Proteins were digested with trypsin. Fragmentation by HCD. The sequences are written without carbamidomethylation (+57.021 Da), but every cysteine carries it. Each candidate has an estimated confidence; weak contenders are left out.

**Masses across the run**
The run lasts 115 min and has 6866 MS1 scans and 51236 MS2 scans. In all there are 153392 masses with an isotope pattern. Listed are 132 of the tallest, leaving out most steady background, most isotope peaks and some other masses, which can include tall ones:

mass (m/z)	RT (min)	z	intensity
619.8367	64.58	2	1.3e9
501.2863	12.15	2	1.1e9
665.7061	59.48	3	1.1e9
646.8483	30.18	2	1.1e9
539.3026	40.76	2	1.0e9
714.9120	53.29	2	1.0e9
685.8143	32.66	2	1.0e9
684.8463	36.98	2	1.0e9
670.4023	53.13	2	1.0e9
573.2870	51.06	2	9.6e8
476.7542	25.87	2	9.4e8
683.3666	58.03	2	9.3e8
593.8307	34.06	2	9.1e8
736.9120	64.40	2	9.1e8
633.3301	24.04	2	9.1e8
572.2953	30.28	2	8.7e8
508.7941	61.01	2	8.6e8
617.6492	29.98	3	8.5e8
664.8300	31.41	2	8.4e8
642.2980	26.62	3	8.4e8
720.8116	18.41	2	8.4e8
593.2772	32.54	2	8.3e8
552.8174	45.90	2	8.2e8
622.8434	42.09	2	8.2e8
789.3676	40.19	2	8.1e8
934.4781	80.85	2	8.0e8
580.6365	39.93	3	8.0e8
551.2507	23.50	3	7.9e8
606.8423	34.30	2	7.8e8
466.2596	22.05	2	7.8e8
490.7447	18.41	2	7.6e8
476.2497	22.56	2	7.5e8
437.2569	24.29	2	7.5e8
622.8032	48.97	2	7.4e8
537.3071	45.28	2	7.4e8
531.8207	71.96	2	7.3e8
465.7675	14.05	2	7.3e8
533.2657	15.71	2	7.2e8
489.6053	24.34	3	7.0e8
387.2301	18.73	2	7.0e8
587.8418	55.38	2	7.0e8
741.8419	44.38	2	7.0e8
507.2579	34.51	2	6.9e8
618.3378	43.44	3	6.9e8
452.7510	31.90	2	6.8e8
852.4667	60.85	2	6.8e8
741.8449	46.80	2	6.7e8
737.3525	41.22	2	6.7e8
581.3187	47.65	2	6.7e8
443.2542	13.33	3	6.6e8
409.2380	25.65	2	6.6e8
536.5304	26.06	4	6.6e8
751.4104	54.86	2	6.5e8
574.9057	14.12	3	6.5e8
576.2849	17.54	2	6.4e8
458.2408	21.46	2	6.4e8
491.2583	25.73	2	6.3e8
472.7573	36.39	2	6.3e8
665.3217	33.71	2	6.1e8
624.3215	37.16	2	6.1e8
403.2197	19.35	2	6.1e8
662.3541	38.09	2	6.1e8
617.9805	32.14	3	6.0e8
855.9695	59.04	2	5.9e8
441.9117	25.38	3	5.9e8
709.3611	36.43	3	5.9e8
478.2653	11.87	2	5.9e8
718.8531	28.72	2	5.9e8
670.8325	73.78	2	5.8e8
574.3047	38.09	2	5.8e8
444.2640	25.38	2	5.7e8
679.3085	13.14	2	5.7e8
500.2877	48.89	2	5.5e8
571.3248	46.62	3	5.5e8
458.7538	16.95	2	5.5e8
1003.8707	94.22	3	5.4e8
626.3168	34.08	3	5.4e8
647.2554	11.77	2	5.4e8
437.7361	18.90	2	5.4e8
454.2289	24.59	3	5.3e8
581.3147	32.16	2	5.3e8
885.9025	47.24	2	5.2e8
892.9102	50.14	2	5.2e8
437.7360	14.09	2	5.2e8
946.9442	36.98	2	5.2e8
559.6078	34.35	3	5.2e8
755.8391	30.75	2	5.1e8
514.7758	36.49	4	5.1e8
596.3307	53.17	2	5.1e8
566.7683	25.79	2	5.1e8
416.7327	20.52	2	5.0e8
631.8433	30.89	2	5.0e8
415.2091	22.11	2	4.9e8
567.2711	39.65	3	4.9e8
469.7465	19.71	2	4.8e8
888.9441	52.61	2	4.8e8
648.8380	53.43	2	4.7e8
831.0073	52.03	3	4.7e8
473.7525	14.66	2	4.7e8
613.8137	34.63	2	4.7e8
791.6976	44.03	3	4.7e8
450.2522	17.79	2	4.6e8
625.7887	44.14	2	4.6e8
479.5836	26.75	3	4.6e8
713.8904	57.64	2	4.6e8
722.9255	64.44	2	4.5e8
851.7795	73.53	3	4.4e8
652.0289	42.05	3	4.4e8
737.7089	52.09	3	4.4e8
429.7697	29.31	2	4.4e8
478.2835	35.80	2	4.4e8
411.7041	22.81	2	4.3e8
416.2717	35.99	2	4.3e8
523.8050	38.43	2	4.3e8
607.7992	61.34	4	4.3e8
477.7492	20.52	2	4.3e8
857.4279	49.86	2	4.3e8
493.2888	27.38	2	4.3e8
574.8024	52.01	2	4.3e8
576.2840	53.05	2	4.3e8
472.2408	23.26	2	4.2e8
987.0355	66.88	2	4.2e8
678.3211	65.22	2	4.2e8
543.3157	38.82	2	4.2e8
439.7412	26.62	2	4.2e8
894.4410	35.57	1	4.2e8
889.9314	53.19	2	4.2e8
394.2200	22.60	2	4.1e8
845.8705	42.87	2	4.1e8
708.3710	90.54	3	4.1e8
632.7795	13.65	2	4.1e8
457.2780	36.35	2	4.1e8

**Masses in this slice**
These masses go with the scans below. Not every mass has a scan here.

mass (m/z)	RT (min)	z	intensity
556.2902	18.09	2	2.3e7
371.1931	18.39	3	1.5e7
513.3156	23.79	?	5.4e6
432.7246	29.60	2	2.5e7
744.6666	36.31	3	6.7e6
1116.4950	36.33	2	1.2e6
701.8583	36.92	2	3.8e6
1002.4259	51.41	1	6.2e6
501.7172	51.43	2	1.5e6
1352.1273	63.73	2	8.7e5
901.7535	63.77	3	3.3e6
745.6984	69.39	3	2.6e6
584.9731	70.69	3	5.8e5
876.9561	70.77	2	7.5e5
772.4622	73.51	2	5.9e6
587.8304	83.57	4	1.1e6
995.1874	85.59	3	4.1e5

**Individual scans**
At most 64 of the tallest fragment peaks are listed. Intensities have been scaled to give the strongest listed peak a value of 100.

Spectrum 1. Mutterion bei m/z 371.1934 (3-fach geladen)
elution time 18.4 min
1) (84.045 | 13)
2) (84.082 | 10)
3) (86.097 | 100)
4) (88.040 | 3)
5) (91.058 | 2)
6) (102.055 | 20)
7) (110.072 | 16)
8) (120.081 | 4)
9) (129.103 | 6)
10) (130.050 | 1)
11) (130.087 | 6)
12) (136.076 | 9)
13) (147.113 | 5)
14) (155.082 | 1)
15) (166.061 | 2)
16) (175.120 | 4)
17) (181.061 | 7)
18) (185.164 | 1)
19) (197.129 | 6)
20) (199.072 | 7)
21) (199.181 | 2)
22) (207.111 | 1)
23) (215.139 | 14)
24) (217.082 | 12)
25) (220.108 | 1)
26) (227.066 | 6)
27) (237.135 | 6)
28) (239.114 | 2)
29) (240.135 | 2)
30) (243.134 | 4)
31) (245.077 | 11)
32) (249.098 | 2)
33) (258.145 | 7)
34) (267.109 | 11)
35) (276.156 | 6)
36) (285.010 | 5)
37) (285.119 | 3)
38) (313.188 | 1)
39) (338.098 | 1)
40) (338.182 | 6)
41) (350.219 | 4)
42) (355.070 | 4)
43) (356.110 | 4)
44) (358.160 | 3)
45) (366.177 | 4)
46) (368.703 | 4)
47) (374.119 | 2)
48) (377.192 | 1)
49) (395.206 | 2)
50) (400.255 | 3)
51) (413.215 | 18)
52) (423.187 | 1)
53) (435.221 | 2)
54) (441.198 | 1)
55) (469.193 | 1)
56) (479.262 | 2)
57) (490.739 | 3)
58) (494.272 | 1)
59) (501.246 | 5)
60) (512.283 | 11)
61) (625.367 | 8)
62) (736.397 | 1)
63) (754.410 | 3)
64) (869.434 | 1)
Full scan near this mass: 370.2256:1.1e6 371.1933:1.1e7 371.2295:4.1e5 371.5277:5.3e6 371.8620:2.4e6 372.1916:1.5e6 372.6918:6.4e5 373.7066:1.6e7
Suggested sequence: LEDELVHEK
Match confidence: 0.99
Annotated peaks:
1) (84.045 | 13) "imm(E-H2O)"
2) (84.082 | 10) "imm(K-NH3)"
3) (86.097 | 100) "imm(L/I)"
4) (88.040 | 3) "imm(D)"
5) (91.058 | 2) "?"
6) (102.055 | 20) "imm(E)"
7) (110.072 | 16) "imm(H)"
8) (120.081 | 4) "?"
9) (129.103 | 6) "y1-H2O"
10) (130.050 | 1) "?"
11) (130.087 | 6) "y1-NH3"
12) (136.076 | 9) "?"
13) (147.113 | 5) "y1"
14) (155.082 | 1) "?"
15) (166.061 | 2) "?"
16) (175.120 | 4) "?"
17) (181.061 | 7) "?"
18) (185.164 | 1) "?"
19) (197.129 | 6) "?"
20) (199.072 | 7) "?"
21) (199.181 | 2) "?"
22) (207.111 | 1) "y3(2+)"
23) (215.139 | 14) "a2"
24) (217.082 | 12) "ED-CO internal"
25) (220.108 | 1) "?"
26) (227.066 | 6) "ED-H2O internal"
27) (237.135 | 6) "VH internal"
28) (239.114 | 2) "HE-CO internal"
29) (240.135 | 2) "?"
30) (243.134 | 4) "b2"
31) (245.077 | 11) "ED internal"
32) (249.098 | 2) "HE-H2O internal"
33) (258.145 | 7) "y2-H2O"
34) (267.109 | 11) "HE internal"
35) (276.156 | 6) "y2"
36) (285.010 | 5) "?"
37) (285.119 | 3) "?"
38) (313.188 | 1) "y5(2+)"
39) (338.098 | 1) "?"
40) (338.182 | 6) "?"
41) (350.219 | 4) "LVH internal"
42) (355.070 | 4) "?"
43) (356.110 | 4) "EDE-H2O internal"
44) (358.160 | 3) "b3"
45) (366.177 | 4) "VHE internal"
46) (368.703 | 4) "y6-H2O(2+)"
47) (374.119 | 2) "EDE internal"
48) (377.192 | 1) "?"
49) (395.206 | 2) "y3-H2O"
50) (400.255 | 3) "?"
51) (413.215 | 18) "y3"
52) (423.187 | 1) "?"
53) (435.221 | 2) "y7(2+)"
54) (441.198 | 1) "?"
55) (469.193 | 1) "b4-H2O"
56) (479.262 | 2) "ELVH internal"
57) (490.739 | 3) "y8-H2O(2+)"
58) (494.272 | 1) "y4-H2O"
59) (501.246 | 5) "?"
60) (512.283 | 11) "y4"
61) (625.367 | 8) "y5"
62) (736.397 | 1) "y6-H2O"
63) (754.410 | 3) "y6"
64) (869.434 | 1) "y7"

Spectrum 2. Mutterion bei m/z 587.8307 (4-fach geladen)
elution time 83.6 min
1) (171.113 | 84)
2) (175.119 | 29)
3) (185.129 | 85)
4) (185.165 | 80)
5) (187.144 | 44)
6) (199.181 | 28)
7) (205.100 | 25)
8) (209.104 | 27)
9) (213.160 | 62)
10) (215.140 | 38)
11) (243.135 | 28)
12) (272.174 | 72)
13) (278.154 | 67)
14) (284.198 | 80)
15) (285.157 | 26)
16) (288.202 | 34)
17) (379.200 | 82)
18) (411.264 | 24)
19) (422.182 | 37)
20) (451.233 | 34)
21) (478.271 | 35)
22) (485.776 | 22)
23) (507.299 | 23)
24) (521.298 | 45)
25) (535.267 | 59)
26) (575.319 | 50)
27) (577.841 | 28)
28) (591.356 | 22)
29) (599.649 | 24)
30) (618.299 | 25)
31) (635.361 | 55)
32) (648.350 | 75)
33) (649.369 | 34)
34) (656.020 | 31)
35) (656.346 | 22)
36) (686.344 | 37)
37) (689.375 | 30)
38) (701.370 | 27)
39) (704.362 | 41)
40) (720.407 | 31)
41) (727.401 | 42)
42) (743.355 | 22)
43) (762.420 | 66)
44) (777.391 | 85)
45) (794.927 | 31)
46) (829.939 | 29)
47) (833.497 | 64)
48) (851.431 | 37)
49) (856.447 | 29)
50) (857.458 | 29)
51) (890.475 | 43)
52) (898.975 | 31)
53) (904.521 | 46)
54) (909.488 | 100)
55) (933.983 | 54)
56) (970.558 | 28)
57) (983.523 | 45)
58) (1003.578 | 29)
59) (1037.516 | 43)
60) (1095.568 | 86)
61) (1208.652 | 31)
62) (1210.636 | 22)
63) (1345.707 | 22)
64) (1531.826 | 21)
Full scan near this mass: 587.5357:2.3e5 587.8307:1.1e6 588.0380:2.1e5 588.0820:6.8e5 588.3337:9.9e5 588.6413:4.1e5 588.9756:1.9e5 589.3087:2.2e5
Suggested sequence: VALVVAHELAHLWFGNLVTMK
Match confidence: 0.99
Annotated peaks:
1) (171.113 | 84) "b2"
2) (175.119 | 29) "?"
3) (185.129 | 85) "?"
4) (185.165 | 80) "?"
5) (187.144 | 44) "?"
6) (199.181 | 28) "?"
7) (205.100 | 25) "?"
8) (209.104 | 27) "?"
9) (213.160 | 62) "?"
10) (215.140 | 38) "?"
11) (243.135 | 28) "?"
12) (272.174 | 72) "?"
13) (278.154 | 67) "y2"
14) (284.198 | 80) "b3"
15) (285.157 | 26) "GNL internal"
16) (288.202 | 34) "?"
17) (379.200 | 82) "y3"
18) (411.264 | 24) "?"
19) (422.182 | 37) "?"
20) (451.233 | 34) "AHEL internal"
21) (478.271 | 35) "y4"
22) (485.776 | 22) "?"
23) (507.299 | 23) "?"
24) (521.298 | 45) "?"
25) (535.267 | 59) "?"
26) (575.319 | 50) "?"
27) (577.841 | 28) "?"
28) (591.356 | 22) "y5"
29) (599.649 | 24) "?"
30) (618.299 | 25) "?"
31) (635.361 | 55) "?"
32) (648.350 | 75) "?"
33) (649.369 | 34) "?"
34) (656.020 | 31) "y17(3+)"
35) (656.346 | 22) "?"
36) (686.344 | 37) "?"
37) (689.375 | 30) "?"
38) (701.370 | 27) "?"
39) (704.362 | 41) "?"
40) (720.407 | 31) "b13(2+)"
41) (727.401 | 42) "?"
42) (743.355 | 22) "?"
43) (762.420 | 66) "y7"
44) (777.391 | 85) "?"
45) (794.927 | 31) "?"
46) (829.939 | 29) "y14(2+)"
47) (833.497 | 64) "?"
48) (851.431 | 37) "?"
49) (856.447 | 29) "?"
50) (857.458 | 29) "?"
51) (890.475 | 43) "?"
52) (898.975 | 31) "?"
53) (904.521 | 46) "?"
54) (909.488 | 100) "y8"
55) (933.983 | 54) "y16(2+)"
56) (970.558 | 28) "?"
57) (983.523 | 45) "y17(2+)"
58) (1003.578 | 29) "?"
59) (1037.516 | 43) "?"
60) (1095.568 | 86) "y9"
61) (1208.652 | 31) "y10"
62) (1210.636 | 22) "?"
63) (1345.707 | 22) "y11"
64) (1531.826 | 21) "?"

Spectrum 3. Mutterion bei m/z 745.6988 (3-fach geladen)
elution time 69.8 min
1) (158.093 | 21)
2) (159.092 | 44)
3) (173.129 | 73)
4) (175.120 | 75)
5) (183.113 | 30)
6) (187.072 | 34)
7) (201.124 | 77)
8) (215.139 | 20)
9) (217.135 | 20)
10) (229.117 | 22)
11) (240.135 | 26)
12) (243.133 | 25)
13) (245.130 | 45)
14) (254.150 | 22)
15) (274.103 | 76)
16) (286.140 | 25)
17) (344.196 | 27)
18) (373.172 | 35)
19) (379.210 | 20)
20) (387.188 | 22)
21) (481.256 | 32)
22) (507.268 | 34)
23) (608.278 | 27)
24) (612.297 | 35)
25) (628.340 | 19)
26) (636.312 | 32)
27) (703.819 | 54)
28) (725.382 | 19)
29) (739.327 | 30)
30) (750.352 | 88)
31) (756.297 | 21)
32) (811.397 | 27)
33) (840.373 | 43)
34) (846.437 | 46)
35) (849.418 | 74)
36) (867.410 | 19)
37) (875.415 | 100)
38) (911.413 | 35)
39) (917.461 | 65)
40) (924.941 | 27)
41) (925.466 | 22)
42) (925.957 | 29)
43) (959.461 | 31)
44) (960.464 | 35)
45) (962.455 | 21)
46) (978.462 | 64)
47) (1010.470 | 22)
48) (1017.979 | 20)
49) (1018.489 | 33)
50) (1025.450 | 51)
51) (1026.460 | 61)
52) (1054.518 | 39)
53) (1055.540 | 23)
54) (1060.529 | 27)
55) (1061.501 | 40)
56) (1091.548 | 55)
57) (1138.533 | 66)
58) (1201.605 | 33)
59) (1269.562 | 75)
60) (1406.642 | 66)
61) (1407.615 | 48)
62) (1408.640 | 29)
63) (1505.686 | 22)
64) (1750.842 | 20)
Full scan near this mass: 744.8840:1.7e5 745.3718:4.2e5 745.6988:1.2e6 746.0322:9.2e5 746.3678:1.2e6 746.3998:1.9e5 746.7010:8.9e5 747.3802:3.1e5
Suggested sequence: LSGEVPFVHMLNATMCATTR
Match confidence: 0.99
Annotated peaks:
1) (158.093 | 21) "y1-NH3"
2) (159.092 | 44) "?"
3) (173.129 | 73) "a2"
4) (175.120 | 75) "y1"
5) (183.113 | 30) "b2-H2O"
6) (187.072 | 34) "?"
7) (201.124 | 77) "b2"
8) (215.139 | 20) "?"
9) (217.135 | 20) "?"
10) (229.117 | 22) "?"
11) (240.135 | 26) "b3-H2O"
12) (243.133 | 25) "?"
13) (245.130 | 45) "?"
14) (254.150 | 22) "?"
15) (274.103 | 76) "SGE internal"
16) (286.140 | 25) "GEV internal"
17) (344.196 | 27) "VPF internal"
18) (373.172 | 35) "SGEV internal"
19) (379.210 | 20) "?"
20) (387.188 | 22) "b4"
21) (481.256 | 32) "PFVH internal"
22) (507.268 | 34) "?"
23) (608.278 | 27) "y5"
24) (612.297 | 35) "PFVHM internal"
25) (628.340 | 19) "?"
26) (636.312 | 32) "?"
27) (703.819 | 54) "y12(2+)"
28) (725.382 | 19) "PFVHML internal"
29) (739.327 | 30) "y6"
30) (750.352 | 88) "?"
31) (756.297 | 21) "?"
32) (811.397 | 27) "?"
33) (840.373 | 43) "y7"
34) (846.437 | 46) "?"
35) (849.418 | 74) "?"
36) (867.410 | 19) "?"
37) (875.415 | 100) "y15(2+)"
38) (911.413 | 35) "y8"
39) (917.461 | 65) "?"
40) (924.941 | 27) "y16(2+)"
41) (925.466 | 22) "?"
42) (925.957 | 29) "?"
43) (959.461 | 31) "?"
44) (960.464 | 35) "?"
45) (962.455 | 21) "?"
46) (978.462 | 64) "?"
47) (1010.470 | 22) "?"
48) (1017.979 | 20) "y18(2+)"
49) (1018.489 | 33) "y18(2+)+i"
50) (1025.450 | 51) "y9"
51) (1026.460 | 61) "y9+i"
52) (1054.518 | 39) "?"
53) (1055.540 | 23) "?"
54) (1060.529 | 27) "?"
55) (1061.501 | 40) "y19(2+)"
56) (1091.548 | 55) "?"
57) (1138.533 | 66) "y10"
58) (1201.605 | 33) "?"
59) (1269.562 | 75) "y11"
60) (1406.642 | 66) "y12"
61) (1407.615 | 48) "?"
62) (1408.640 | 29) "?"
63) (1505.686 | 22) "y13"
64) (1750.842 | 20) "?"

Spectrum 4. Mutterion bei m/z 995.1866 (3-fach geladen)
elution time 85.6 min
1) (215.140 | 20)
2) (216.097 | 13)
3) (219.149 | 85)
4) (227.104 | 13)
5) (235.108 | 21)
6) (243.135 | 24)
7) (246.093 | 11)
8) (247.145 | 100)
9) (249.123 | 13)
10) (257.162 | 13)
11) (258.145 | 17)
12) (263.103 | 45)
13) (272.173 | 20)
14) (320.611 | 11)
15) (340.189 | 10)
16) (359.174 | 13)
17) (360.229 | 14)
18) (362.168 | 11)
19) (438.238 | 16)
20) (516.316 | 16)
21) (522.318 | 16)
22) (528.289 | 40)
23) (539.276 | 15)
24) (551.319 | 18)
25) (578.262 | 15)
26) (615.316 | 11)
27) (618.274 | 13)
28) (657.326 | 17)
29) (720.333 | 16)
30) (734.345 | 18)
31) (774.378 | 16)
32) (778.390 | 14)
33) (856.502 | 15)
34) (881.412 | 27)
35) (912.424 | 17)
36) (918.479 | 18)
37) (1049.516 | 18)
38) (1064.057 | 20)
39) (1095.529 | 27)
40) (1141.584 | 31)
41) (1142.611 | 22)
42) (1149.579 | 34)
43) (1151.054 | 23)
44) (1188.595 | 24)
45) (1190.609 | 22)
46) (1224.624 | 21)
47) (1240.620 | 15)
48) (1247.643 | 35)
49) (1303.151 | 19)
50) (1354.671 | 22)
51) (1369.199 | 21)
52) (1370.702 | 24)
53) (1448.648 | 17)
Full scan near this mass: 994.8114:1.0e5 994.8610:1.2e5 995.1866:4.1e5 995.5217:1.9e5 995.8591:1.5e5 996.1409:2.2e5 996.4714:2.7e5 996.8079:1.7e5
Suggested sequence: FVLEPVPEVDHGVFYIGDAYIALYQK selected as M+1
Match confidence: 0.90
Annotated peaks:
1) (215.140 | 20) "?"
2) (216.097 | 13) "?"
3) (219.149 | 85) "a2"
4) (227.104 | 13) "?"
5) (235.108 | 21) "?"
6) (243.135 | 24) "?"
7) (246.093 | 11) "?"
8) (247.145 | 100) "b2"
9) (249.123 | 13) "?"
10) (257.162 | 13) "y2-H2O"
11) (258.145 | 17) "y2-NH3"
12) (263.103 | 45) "?"
13) (272.173 | 20) "?"
14) (320.611 | 11) "?"
15) (340.189 | 10) "LEP internal"
16) (359.174 | 13) "?"
17) (360.229 | 14) "b3"
18) (362.168 | 11) "?"
19) (438.238 | 16) "y3"
20) (516.316 | 16) "?"
21) (522.318 | 16) "?"
22) (528.289 | 40) "?"
23) (539.276 | 15) "?"
24) (551.319 | 18) "y4"
25) (578.262 | 15) "PEVDH internal"
26) (615.316 | 11) "?"
27) (618.274 | 13) "?"
28) (657.326 | 17) "?"
29) (720.333 | 16) "?"
30) (734.345 | 18) "?"
31) (774.378 | 16) "?"
32) (778.390 | 14) "?"
33) (856.502 | 15) "?"
34) (881.412 | 27) "?"
35) (912.424 | 17) "?"
36) (918.479 | 18) "?"
37) (1049.516 | 18) "?"
38) (1064.057 | 20) "?"
39) (1095.529 | 27) "?"
40) (1141.584 | 31) "y10"
41) (1142.611 | 22) "?"
42) (1149.579 | 34) "y20(2+)"
43) (1151.054 | 23) "?"
44) (1188.595 | 24) "?"
45) (1190.609 | 22) "y21-NH3(2+)"
46) (1224.624 | 21) "?"
47) (1240.620 | 15) "?"
48) (1247.643 | 35) "y22(2+)"
49) (1303.151 | 19) "y23-H2O(2+)"
50) (1354.671 | 22) "b24(2+)"
51) (1369.199 | 21) "?"
52) (1370.702 | 24) "?"
53) (1448.648 | 17) "?"

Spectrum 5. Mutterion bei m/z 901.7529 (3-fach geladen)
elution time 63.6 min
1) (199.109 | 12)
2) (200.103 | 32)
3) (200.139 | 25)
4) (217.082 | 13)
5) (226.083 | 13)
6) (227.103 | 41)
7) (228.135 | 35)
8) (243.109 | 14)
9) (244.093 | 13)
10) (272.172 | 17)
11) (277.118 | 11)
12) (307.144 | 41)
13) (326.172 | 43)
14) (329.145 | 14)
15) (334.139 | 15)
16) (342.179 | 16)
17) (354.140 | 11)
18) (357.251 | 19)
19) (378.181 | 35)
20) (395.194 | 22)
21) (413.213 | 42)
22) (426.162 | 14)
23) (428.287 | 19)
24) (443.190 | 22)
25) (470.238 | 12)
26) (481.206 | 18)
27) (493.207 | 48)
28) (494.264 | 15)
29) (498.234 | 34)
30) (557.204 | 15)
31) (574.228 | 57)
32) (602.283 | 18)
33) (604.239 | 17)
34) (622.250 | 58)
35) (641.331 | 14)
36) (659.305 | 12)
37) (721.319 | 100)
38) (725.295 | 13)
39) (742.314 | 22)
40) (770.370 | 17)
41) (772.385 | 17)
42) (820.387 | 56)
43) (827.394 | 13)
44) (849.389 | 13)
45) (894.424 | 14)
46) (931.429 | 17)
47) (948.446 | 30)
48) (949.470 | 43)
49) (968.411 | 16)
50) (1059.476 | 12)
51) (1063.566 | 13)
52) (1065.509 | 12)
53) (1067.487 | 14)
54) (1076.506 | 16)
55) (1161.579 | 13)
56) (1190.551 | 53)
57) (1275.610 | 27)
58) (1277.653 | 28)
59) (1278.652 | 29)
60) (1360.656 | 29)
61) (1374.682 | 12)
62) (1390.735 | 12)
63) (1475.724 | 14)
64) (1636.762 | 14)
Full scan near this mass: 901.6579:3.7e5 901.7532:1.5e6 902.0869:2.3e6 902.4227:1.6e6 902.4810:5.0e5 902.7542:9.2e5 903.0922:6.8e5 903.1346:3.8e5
Suggested sequence: AQENMPAPEVFEGINQQVVEDACK
Match confidence: 0.99
Annotated peaks:
1) (199.109 | 12) "PE-CO internal"
2) (200.103 | 32) "b2"
3) (200.139 | 25) "IN-CO internal"
4) (217.082 | 13) "?"
5) (226.083 | 13) "EN-H2O internal"
6) (227.103 | 41) "PE internal"
7) (228.135 | 35) "IN internal"
8) (243.109 | 14) "NQ internal"
9) (244.093 | 13) "EN internal"
10) (272.172 | 17) "?"
11) (277.118 | 11) "FE internal"
12) (307.144 | 41) "y2"
13) (326.172 | 43) "PEV internal"
14) (329.145 | 14) "b3"
15) (334.139 | 15) "FEG internal"
16) (342.179 | 16) "?"
17) (354.140 | 11) "?"
18) (357.251 | 19) "?"
19) (378.181 | 35) "y3"
20) (395.194 | 22) "PAPE internal"
21) (413.213 | 42) "GINQ internal"
22) (426.162 | 14) "b4-NH3"
23) (428.287 | 19) "?"
24) (443.190 | 22) "b4"
25) (470.238 | 12) "NQQV internal"
26) (481.206 | 18) "?"
27) (493.207 | 48) "y4"
28) (494.264 | 15) "PAPEV internal"
29) (498.234 | 34) "?"
30) (557.204 | 15) "b5-NH3"
31) (574.228 | 57) "b5"
32) (602.283 | 18) "PEVFE internal"
33) (604.239 | 17) "y5-H2O"
34) (622.250 | 58) "y5"
35) (641.331 | 14) "PAPEVF internal"
36) (659.305 | 12) "PEVFEG internal"
37) (721.319 | 100) "y6"
38) (725.295 | 13) "b7-NH3"
39) (742.314 | 22) "b7"
40) (770.370 | 17) "?"
41) (772.385 | 17) "?"
42) (820.387 | 56) "y7"
43) (827.394 | 13) "?"
44) (849.389 | 13) "?"
45) (894.424 | 14) "?"
46) (931.429 | 17) "y8-NH3"
47) (948.446 | 30) "y8"
48) (949.470 | 43) "?"
49) (968.411 | 16) "b9"
50) (1059.476 | 12) "y9-NH3"
51) (1063.566 | 13) "?"
52) (1065.509 | 12) "y19(2+)"
53) (1067.487 | 14) "b10"
54) (1076.506 | 16) "y9"
55) (1161.579 | 13) "?"
56) (1190.551 | 53) "y10"
57) (1275.610 | 27) "?"
58) (1277.653 | 28) "?"
59) (1278.652 | 29) "?"
60) (1360.656 | 29) "y12"
61) (1374.682 | 12) "?"
62) (1390.735 | 12) "?"
63) (1475.724 | 14) "?"
64) (1636.762 | 14) "y14"

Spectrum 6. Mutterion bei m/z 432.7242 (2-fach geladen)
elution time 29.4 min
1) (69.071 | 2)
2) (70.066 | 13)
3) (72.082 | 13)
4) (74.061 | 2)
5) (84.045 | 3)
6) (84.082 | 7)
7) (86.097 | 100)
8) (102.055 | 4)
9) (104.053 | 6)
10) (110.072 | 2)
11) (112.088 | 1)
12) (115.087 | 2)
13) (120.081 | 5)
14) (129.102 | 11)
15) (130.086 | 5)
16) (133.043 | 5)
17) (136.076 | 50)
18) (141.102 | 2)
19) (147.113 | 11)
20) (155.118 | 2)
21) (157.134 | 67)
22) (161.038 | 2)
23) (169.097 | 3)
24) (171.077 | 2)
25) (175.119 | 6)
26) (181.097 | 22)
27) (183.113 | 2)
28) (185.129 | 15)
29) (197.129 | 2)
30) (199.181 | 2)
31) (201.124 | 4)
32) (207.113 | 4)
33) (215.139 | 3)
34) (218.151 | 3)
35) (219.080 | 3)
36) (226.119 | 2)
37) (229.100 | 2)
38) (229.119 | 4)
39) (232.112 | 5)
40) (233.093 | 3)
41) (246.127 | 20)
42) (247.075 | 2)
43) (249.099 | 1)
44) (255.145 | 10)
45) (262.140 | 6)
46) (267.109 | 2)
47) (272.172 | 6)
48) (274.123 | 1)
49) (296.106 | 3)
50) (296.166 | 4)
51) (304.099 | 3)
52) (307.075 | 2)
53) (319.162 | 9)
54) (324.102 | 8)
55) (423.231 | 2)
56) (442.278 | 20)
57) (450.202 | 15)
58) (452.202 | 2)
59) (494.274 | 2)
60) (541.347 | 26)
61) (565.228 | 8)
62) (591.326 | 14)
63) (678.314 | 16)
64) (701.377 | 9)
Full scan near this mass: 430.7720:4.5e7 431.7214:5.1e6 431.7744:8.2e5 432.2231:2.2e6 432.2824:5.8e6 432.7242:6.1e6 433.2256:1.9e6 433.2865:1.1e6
Suggested sequence: YCVGLPR
Match confidence: 0.98
Annotated peaks:
1) (69.071 | 2) "?"
2) (70.066 | 13) "imm(P)"
3) (72.082 | 13) "imm(V)"
4) (74.061 | 2) "?"
5) (84.045 | 3) "?"
6) (84.082 | 7) "?"
7) (86.097 | 100) "imm(L/I)"
8) (102.055 | 4) "?"
9) (104.053 | 6) "?"
10) (110.072 | 2) "?"
11) (112.088 | 1) "imm(R-NH3)"
12) (115.087 | 2) "?"
13) (120.081 | 5) "?"
14) (129.102 | 11) "?"
15) (130.086 | 5) "?"
16) (133.043 | 5) "imm(C(cam))"
17) (136.076 | 50) "imm(Y)"
18) (141.102 | 2) "?"
19) (147.113 | 11) "?"
20) (155.118 | 2) "?"
21) (157.134 | 67) "?"
22) (161.038 | 2) "?"
23) (169.097 | 3) "?"
24) (171.077 | 2) "?"
25) (175.119 | 6) "y1"
26) (181.097 | 22) "?"
27) (183.113 | 2) "?"
28) (185.129 | 15) "?"
29) (197.129 | 2) "?"
30) (199.181 | 2) "?"
31) (201.124 | 4) "?"
32) (207.113 | 4) "?"
33) (215.139 | 3) "?"
34) (218.151 | 3) "?"
35) (219.080 | 3) "?"
36) (226.119 | 2) "?"
37) (229.100 | 2) "?"
38) (229.119 | 4) "?"
39) (232.112 | 5) "?"
40) (233.093 | 3) "?"
41) (246.127 | 20) "?"
42) (247.075 | 2) "?"
43) (249.099 | 1) "?"
44) (255.145 | 10) "y2-NH3"
45) (262.140 | 6) "?"
46) (267.109 | 2) "?"
47) (272.172 | 6) "y2"
48) (274.123 | 1) "?"
49) (296.106 | 3) "a2"
50) (296.166 | 4) "?"
51) (304.099 | 3) "?"
52) (307.075 | 2) "?"
53) (319.162 | 9) "?"
54) (324.102 | 8) "b2"
55) (423.231 | 2) "?"
56) (442.278 | 20) "y4"
57) (450.202 | 15) "?"
58) (452.202 | 2) "?"
59) (494.274 | 2) "?"
60) (541.347 | 26) "y5"
61) (565.228 | 8) "?"
62) (591.326 | 14) "?"
63) (678.314 | 16) "?"
64) (701.377 | 9) "y6"

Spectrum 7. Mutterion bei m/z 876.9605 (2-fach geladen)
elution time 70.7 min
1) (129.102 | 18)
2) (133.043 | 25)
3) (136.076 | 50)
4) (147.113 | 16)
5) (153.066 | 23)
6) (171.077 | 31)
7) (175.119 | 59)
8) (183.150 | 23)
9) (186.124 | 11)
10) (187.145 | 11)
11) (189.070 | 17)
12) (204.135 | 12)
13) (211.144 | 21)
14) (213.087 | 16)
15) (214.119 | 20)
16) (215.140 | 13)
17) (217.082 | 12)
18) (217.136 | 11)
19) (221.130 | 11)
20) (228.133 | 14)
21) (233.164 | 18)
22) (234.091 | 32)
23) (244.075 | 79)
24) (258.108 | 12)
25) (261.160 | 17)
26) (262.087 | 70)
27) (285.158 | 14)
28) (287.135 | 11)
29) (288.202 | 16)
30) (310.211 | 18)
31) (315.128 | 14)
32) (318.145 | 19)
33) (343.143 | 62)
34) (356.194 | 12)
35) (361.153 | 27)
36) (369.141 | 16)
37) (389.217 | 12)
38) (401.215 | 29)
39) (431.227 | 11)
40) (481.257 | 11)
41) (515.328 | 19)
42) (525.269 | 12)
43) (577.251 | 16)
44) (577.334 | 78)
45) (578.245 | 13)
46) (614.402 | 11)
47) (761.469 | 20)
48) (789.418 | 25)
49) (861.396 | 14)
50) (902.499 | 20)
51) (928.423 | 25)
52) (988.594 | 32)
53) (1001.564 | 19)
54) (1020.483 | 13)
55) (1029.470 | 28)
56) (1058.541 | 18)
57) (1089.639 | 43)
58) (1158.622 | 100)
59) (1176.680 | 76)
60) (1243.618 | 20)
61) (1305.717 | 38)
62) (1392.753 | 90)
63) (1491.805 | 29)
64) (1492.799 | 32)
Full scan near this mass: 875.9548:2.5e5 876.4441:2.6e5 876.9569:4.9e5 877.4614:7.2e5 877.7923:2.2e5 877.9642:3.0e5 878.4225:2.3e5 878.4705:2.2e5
Suggested sequence: CTVSESTINFVNLLR
Match confidence: 0.90
Annotated peaks:
1) (129.102 | 18) "?"
2) (133.043 | 25) "a1"
3) (136.076 | 50) "?"
4) (147.113 | 16) "?"
5) (153.066 | 23) "?"
6) (171.077 | 31) "?"
7) (175.119 | 59) "y1"
8) (183.150 | 23) "?"
9) (186.124 | 11) "VN-CO internal"
10) (187.145 | 11) "TI-CO internal"
11) (189.070 | 17) "?"
12) (204.135 | 12) "?"
13) (211.144 | 21) "?"
14) (213.087 | 16) "?"
15) (214.119 | 20) "VN internal"
16) (215.140 | 13) "TI internal"
17) (217.082 | 12) "SE internal"
18) (217.136 | 11) "?"
19) (221.130 | 11) "?"
20) (228.133 | 14) "IN internal"
21) (233.164 | 18) "?"
22) (234.091 | 32) "a2"
23) (244.075 | 79) "b2-H2O"
24) (258.108 | 12) "?"
25) (261.160 | 17) "?"
26) (262.087 | 70) "b2"
27) (285.158 | 14) "?"
28) (287.135 | 11) "?"
29) (288.202 | 16) "y2"
30) (310.211 | 18) "?"
31) (315.128 | 14) "?"
32) (318.145 | 19) "?"
33) (343.143 | 62) "b3-H2O"
34) (356.194 | 12) "?"
35) (361.153 | 27) "b3"
36) (369.141 | 16) "?"
37) (389.217 | 12) "?"
38) (401.215 | 29) "?"
39) (431.227 | 11) "?"
40) (481.257 | 11) "?"
41) (515.328 | 19) "y4"
42) (525.269 | 12) "?"
43) (577.251 | 16) "?"
44) (577.334 | 78) "?"
45) (578.245 | 13) "?"
46) (614.402 | 11) "y5"
47) (761.469 | 20) "y6"
48) (789.418 | 25) "?"
49) (861.396 | 14) "?"
50) (902.499 | 20) "?"
51) (928.423 | 25) "?"
52) (988.594 | 32) "y8"
53) (1001.564 | 19) "?"
54) (1020.483 | 13) "?"
55) (1029.470 | 28) "?"
56) (1058.541 | 18) "?"
57) (1089.639 | 43) "y9"
58) (1158.622 | 100) "?"
59) (1176.680 | 76) "y10"
60) (1243.618 | 20) "?"
61) (1305.717 | 38) "y11"
62) (1392.753 | 90) "y12"
63) (1491.805 | 29) "y13"
64) (1492.799 | 32) "y13+i"

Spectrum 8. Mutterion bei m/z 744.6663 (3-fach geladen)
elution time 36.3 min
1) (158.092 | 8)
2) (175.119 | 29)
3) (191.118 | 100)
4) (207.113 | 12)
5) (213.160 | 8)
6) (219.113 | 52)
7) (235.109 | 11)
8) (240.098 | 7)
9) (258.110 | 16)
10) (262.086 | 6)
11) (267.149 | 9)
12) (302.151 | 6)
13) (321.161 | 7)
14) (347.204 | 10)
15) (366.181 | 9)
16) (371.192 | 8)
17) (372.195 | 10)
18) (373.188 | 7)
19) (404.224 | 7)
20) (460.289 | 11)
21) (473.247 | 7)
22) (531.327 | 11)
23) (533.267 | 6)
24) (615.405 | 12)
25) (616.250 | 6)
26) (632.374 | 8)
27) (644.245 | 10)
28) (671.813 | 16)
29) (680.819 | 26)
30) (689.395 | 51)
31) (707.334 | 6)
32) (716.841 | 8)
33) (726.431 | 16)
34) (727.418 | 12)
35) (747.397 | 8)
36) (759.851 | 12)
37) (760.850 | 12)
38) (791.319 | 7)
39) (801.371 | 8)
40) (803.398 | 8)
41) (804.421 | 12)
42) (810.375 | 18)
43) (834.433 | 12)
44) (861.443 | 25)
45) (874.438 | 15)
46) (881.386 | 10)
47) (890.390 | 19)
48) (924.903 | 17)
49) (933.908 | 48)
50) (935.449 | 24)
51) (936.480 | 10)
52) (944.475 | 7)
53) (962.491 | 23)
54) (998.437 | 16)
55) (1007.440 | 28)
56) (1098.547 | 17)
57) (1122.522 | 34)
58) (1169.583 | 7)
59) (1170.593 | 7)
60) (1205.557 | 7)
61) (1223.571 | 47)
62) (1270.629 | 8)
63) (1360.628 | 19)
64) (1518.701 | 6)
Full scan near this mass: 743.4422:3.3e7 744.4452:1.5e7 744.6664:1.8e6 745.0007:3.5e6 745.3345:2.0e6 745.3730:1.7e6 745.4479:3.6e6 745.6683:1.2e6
Suggested sequence: AFFSCTSAHTCTGDGTALTAR
Match confidence: 0.99
Annotated peaks:
1) (158.092 | 8) "y1-NH3"
2) (175.119 | 29) "y1"
3) (191.118 | 100) "a2"
4) (207.113 | 12) "FS-CO internal"
5) (213.160 | 8) "?"
6) (219.113 | 52) "b2"
7) (235.109 | 11) "FS internal"
8) (240.098 | 7) "?"
9) (258.110 | 16) "?"
10) (262.086 | 6) "CT internal"
11) (267.149 | 9) "?"
12) (302.151 | 6) "?"
13) (321.161 | 7) "?"
14) (347.204 | 10) "y3"
15) (366.181 | 9) "b3"
16) (371.192 | 8) "?"
17) (372.195 | 10) "?"
18) (373.188 | 7) "?"
19) (404.224 | 7) "?"
20) (460.289 | 11) "y4"
21) (473.247 | 7) "?"
22) (531.327 | 11) "y5"
23) (533.267 | 6) "?"
24) (615.405 | 12) "?"
25) (616.250 | 6) "?"
26) (632.374 | 8) "y6"
27) (644.245 | 10) "?"
28) (671.813 | 16) "y13-H2O(2+)"
29) (680.819 | 26) "y13(2+)"
30) (689.395 | 51) "y7"
31) (707.334 | 6) "y14-H2O(2+)"
32) (716.841 | 8) "?"
33) (726.431 | 16) "?"
34) (727.418 | 12) "?"
35) (747.397 | 8) "?"
36) (759.851 | 12) "y15(2+)"
37) (760.850 | 12) "?"
38) (791.319 | 7) "?"
39) (801.371 | 8) "y16-H2O(2+)"
40) (803.398 | 8) "?"
41) (804.421 | 12) "y8"
42) (810.375 | 18) "y16(2+)"
43) (834.433 | 12) "?"
44) (861.443 | 25) "y9"
45) (874.438 | 15) "?"
46) (881.386 | 10) "y17-H2O(2+)"
47) (890.390 | 19) "y17(2+)"
48) (924.903 | 17) "y18-H2O(2+)"
49) (933.908 | 48) "y18(2+)"
50) (935.449 | 24) "?"
51) (936.480 | 10) "?"
52) (944.475 | 7) "y10-H2O"
53) (962.491 | 23) "y10"
54) (998.437 | 16) "y19-H2O(2+)"
55) (1007.440 | 28) "y19(2+)"
56) (1098.547 | 17) "?"
57) (1122.522 | 34) "y11"
58) (1169.583 | 7) "?"
59) (1170.593 | 7) "?"
60) (1205.557 | 7) "y12-H2O"
61) (1223.571 | 47) "y12"
62) (1270.629 | 8) "?"
63) (1360.628 | 19) "y13"
64) (1518.701 | 6) "y15"

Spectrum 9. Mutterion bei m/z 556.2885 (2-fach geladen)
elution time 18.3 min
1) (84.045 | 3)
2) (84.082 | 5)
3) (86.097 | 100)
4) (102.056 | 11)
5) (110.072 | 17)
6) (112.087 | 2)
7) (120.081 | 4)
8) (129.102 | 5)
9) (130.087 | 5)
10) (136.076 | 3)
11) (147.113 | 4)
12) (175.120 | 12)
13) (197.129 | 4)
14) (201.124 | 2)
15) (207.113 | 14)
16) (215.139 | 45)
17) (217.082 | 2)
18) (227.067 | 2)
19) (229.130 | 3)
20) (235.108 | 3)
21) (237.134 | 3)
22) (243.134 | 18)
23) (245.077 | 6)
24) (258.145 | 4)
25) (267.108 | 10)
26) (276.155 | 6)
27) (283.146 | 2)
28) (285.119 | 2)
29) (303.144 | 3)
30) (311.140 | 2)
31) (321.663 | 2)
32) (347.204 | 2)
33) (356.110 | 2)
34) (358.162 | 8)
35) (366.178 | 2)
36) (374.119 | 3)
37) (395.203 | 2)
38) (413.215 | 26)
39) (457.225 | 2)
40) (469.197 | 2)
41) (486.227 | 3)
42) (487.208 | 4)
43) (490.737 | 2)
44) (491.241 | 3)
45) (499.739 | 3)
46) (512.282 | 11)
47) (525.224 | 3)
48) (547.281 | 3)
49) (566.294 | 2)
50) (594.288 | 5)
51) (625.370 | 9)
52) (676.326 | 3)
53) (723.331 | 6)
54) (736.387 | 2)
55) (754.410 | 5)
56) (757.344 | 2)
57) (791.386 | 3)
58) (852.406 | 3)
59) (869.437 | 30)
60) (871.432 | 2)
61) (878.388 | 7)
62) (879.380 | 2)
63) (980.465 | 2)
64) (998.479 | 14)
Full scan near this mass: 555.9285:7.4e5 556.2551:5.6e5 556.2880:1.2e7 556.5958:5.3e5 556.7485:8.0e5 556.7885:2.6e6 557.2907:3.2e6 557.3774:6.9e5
The same neutral mass as scan 1, at another charge and at about the same time. Shared peaks include that scan's b3, y1, y2, y3, y4, y5, y6 and y7.
Suggested sequence: LEDELVHEK
Match confidence: 0.99
Annotated peaks:
1) (84.045 | 3) "imm(E-H2O)"
2) (84.082 | 5) "imm(K-NH3)"
3) (86.097 | 100) "imm(L/I)"
4) (102.056 | 11) "imm(E)"
5) (110.072 | 17) "imm(H)"
6) (112.087 | 2) "?"
7) (120.081 | 4) "?"
8) (129.102 | 5) "y1-H2O"
9) (130.087 | 5) "y1-NH3"
10) (136.076 | 3) "?"
11) (147.113 | 4) "y1"
12) (175.120 | 12) "?"
13) (197.129 | 4) "?"
14) (201.124 | 2) "?"
15) (207.113 | 14) "?"
16) (215.139 | 45) "a2"
17) (217.082 | 2) "ED-CO internal"
18) (227.067 | 2) "ED-H2O internal"
19) (229.130 | 3) "?"
20) (235.108 | 3) "?"
21) (237.134 | 3) "VH internal"
22) (243.134 | 18) "b2"
23) (245.077 | 6) "ED internal"
24) (258.145 | 4) "y2-H2O"
25) (267.108 | 10) "HE internal"
26) (276.155 | 6) "y2"
27) (283.146 | 2) "?"
28) (285.119 | 2) "?"
29) (303.144 | 3) "?"
30) (311.140 | 2) "?"
31) (321.663 | 2) "?"
32) (347.204 | 2) "?"
33) (356.110 | 2) "EDE-H2O internal"
34) (358.162 | 8) "b3"
35) (366.178 | 2) "VHE internal"
36) (374.119 | 3) "EDE internal"
37) (395.203 | 2) "y3-H2O"
38) (413.215 | 26) "y3"
39) (457.225 | 2) "?"
40) (469.197 | 2) "b4-H2O"
41) (486.227 | 3) "?"
42) (487.208 | 4) "b4"
43) (490.737 | 2) "y8-H2O(2+)"
44) (491.241 | 3) "?"
45) (499.739 | 3) "y8(2+)"
46) (512.282 | 11) "y4"
47) (525.224 | 3) "?"
48) (547.281 | 3) "parent-H2O(2+)"
49) (566.294 | 2) "?"
50) (594.288 | 5) "?"
51) (625.370 | 9) "y5"
52) (676.326 | 3) "?"
53) (723.331 | 6) "?"
54) (736.387 | 2) "?"
55) (754.410 | 5) "y6"
56) (757.344 | 2) "?"
57) (791.386 | 3) "?"
58) (852.406 | 3) "y7-NH3"
59) (869.437 | 30) "y7"
60) (871.432 | 2) "?"
61) (878.388 | 7) "?"
62) (879.380 | 2) "?"
63) (980.465 | 2) "y8-H2O"
64) (998.479 | 14) "y8"

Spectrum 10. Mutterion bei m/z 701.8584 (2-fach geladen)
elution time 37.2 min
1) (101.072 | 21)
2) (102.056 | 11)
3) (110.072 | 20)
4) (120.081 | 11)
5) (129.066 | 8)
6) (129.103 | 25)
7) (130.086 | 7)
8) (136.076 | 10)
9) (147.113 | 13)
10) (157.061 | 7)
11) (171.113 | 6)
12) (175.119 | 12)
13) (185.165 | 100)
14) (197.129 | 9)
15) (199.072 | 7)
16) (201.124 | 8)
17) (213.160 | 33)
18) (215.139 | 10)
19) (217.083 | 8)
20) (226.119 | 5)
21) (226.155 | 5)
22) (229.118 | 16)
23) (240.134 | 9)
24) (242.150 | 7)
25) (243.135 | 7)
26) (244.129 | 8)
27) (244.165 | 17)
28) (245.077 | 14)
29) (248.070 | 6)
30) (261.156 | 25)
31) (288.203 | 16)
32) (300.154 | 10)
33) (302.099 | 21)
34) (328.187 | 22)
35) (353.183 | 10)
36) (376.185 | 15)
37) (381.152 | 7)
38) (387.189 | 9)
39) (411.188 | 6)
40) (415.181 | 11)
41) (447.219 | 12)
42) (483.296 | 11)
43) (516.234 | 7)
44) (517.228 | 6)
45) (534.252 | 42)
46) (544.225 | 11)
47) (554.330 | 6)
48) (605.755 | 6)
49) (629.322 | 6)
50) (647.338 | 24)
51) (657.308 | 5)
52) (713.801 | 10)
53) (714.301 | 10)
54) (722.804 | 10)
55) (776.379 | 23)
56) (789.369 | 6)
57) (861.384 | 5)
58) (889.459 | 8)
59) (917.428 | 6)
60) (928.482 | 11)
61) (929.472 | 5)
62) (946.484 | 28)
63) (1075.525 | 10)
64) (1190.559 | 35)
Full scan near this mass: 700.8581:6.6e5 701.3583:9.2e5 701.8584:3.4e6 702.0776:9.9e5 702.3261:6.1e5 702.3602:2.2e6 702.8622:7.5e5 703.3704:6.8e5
Suggested sequence: VLDEGLEISADNK
Match confidence: 0.99
Annotated peaks:
1) (101.072 | 21) "?"
2) (102.056 | 11) "imm(E)"
3) (110.072 | 20) "?"
4) (120.081 | 11) "?"
5) (129.066 | 8) "?"
6) (129.103 | 25) "y1-H2O"
7) (130.086 | 7) "y1-NH3"
8) (136.076 | 10) "?"
9) (147.113 | 13) "y1"
10) (157.061 | 7) "?"
11) (171.113 | 6) "GL internal"
12) (175.119 | 12) "?"
13) (185.165 | 100) "a2"
14) (197.129 | 9) "?"
15) (199.072 | 7) "?"
16) (201.124 | 8) "IS internal"
17) (213.160 | 33) "b2"
18) (215.139 | 10) "LE-CO internal"
19) (217.083 | 8) "DE-CO internal"
20) (226.119 | 5) "?"
21) (226.155 | 5) "?"
22) (229.118 | 16) "LD internal"
23) (240.134 | 9) "?"
24) (242.150 | 7) "?"
25) (243.135 | 7) "LE internal"
26) (244.129 | 8) "y2-NH3"
27) (244.165 | 17) "?"
28) (245.077 | 14) "DE internal"
29) (248.070 | 6) "?"
30) (261.156 | 25) "y2"
31) (288.203 | 16) "?"
32) (300.154 | 10) "EGL internal"
33) (302.099 | 21) "DEG internal"
34) (328.187 | 22) "b3"
35) (353.183 | 10) "?"
36) (376.185 | 15) "y3"
37) (381.152 | 7) "?"
38) (387.189 | 9) "ISAD internal"
39) (411.188 | 6) "?"
40) (415.181 | 11) "LDEG internal"
41) (447.219 | 12) "y4"
42) (483.296 | 11) "?"
43) (516.234 | 7) "?"
44) (517.228 | 6) "y5-NH3"
45) (534.252 | 42) "y5"
46) (544.225 | 11) "?"
47) (554.330 | 6) "?"
48) (605.755 | 6) "?"
49) (629.322 | 6) "y6-H2O"
50) (647.338 | 24) "y6"
51) (657.308 | 5) "?"
52) (713.801 | 10) "?"
53) (714.301 | 10) "?"
54) (722.804 | 10) "?"
55) (776.379 | 23) "y7"
56) (789.369 | 6) "?"
57) (861.384 | 5) "?"
58) (889.459 | 8) "y8"
59) (917.428 | 6) "?"
60) (928.482 | 11) "y9-H2O"
61) (929.472 | 5) "?"
62) (946.484 | 28) "y9"
63) (1075.525 | 10) "y10"
64) (1190.559 | 35) "y11"

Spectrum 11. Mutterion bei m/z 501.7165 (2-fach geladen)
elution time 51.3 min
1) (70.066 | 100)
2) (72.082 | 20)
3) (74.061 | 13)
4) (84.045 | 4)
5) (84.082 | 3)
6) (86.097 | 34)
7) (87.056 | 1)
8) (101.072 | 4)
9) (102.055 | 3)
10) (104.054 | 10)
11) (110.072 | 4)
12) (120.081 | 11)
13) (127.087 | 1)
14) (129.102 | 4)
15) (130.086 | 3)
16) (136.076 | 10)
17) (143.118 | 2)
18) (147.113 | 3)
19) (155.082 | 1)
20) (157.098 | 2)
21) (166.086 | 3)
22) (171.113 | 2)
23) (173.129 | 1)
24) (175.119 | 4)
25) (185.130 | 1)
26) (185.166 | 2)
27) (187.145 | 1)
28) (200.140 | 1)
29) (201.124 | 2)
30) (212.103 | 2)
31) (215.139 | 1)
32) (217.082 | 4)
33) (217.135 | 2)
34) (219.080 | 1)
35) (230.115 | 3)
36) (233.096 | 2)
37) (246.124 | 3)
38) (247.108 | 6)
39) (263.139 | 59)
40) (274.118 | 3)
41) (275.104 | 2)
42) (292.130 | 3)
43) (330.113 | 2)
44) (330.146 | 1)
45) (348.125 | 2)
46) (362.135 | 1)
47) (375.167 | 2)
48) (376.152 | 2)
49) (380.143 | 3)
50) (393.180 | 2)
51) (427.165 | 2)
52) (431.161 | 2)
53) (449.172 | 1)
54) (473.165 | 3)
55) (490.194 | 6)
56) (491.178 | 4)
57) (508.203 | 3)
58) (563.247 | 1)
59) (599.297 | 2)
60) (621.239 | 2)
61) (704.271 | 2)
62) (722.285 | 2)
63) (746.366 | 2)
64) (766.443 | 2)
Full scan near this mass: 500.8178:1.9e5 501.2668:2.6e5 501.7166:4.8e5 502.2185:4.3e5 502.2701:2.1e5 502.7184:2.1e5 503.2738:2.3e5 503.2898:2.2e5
Suggested sequence: QYTDMTPF
Match confidence: 0.98
Annotated peaks:
1) (70.066 | 100) "imm(P)"
2) (72.082 | 20) "?"
3) (74.061 | 13) "imm(T)"
4) (84.045 | 4) "imm(Q-NH3)"
5) (84.082 | 3) "?"
6) (86.097 | 34) "?"
7) (87.056 | 1) "?"
8) (101.072 | 4) "a1"
9) (102.055 | 3) "?"
10) (104.054 | 10) "imm(M)"
11) (110.072 | 4) "?"
12) (120.081 | 11) "imm(F)"
13) (127.087 | 1) "?"
14) (129.102 | 4) "?"
15) (130.086 | 3) "?"
16) (136.076 | 10) "imm(Y)"
17) (143.118 | 2) "?"
18) (147.113 | 3) "?"
19) (155.082 | 1) "?"
20) (157.098 | 2) "?"
21) (166.086 | 3) "y1"
22) (171.113 | 2) "?"
23) (173.129 | 1) "?"
24) (175.119 | 4) "?"
25) (185.130 | 1) "?"
26) (185.166 | 2) "?"
27) (187.145 | 1) "?"
28) (200.140 | 1) "?"
29) (201.124 | 2) "?"
30) (212.103 | 2) "?"
31) (215.139 | 1) "?"
32) (217.082 | 4) "TD internal"
33) (217.135 | 2) "?"
34) (219.080 | 1) "?"
35) (230.115 | 3) "?"
36) (233.096 | 2) "MT internal"
37) (246.124 | 3) "?"
38) (247.108 | 6) "?"
39) (263.139 | 59) "y2"
40) (274.118 | 3) "b2-H2O"
41) (275.104 | 2) "b2-NH3"
42) (292.130 | 3) "b2"
43) (330.113 | 2) "TDM-H2O internal"
44) (330.146 | 1) "MTP internal"
45) (348.125 | 2) "TDM internal"
46) (362.135 | 1) "YTD-H2O internal"
47) (375.167 | 2) "b3-H2O"
48) (376.152 | 2) "b3-NH3"
49) (380.143 | 3) "YTD internal"
50) (393.180 | 2) "b3"
51) (427.165 | 2) "?"
52) (431.161 | 2) "?"
53) (449.172 | 1) "TDMT internal"
54) (473.165 | 3) "?"
55) (490.194 | 6) "b4-H2O"
56) (491.178 | 4) "b4-NH3"
57) (508.203 | 3) "b4"
58) (563.247 | 1) "?"
59) (599.297 | 2) "?"
60) (621.239 | 2) "b5-H2O"
61) (704.271 | 2) "?"
62) (722.285 | 2) "b6-H2O"
63) (746.366 | 2) "?"
64) (766.443 | 2) "?"

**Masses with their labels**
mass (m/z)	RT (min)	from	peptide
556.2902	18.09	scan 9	LEDELVHEK
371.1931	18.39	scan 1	LEDELVHEK
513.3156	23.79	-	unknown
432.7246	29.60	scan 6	YCVGLPR
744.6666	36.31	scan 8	AFFSCTSAHTCTGDGTALTAR
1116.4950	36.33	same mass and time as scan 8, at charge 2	AFFSCTSAHTCTGDGTALTAR
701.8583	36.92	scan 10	VLDEGLEISADNK
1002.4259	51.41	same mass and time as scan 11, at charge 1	QYTDMTPF
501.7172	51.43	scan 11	QYTDMTPF
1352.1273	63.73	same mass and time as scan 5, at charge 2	AQENMPAPEVFEGINQQVVEDACK
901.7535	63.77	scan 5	AQENMPAPEVFEGINQQVVEDACK
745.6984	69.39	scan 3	LSGEVPFVHMLNATMCATTR
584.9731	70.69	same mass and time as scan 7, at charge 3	CTVSESTINFVNLLR
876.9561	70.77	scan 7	CTVSESTINFVNLLR
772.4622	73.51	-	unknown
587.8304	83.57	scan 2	VALVVAHELAHLWFGNLVTMK
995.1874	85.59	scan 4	FVLEPVPEVDHGVFYIGDAYIALYQK selected as M+1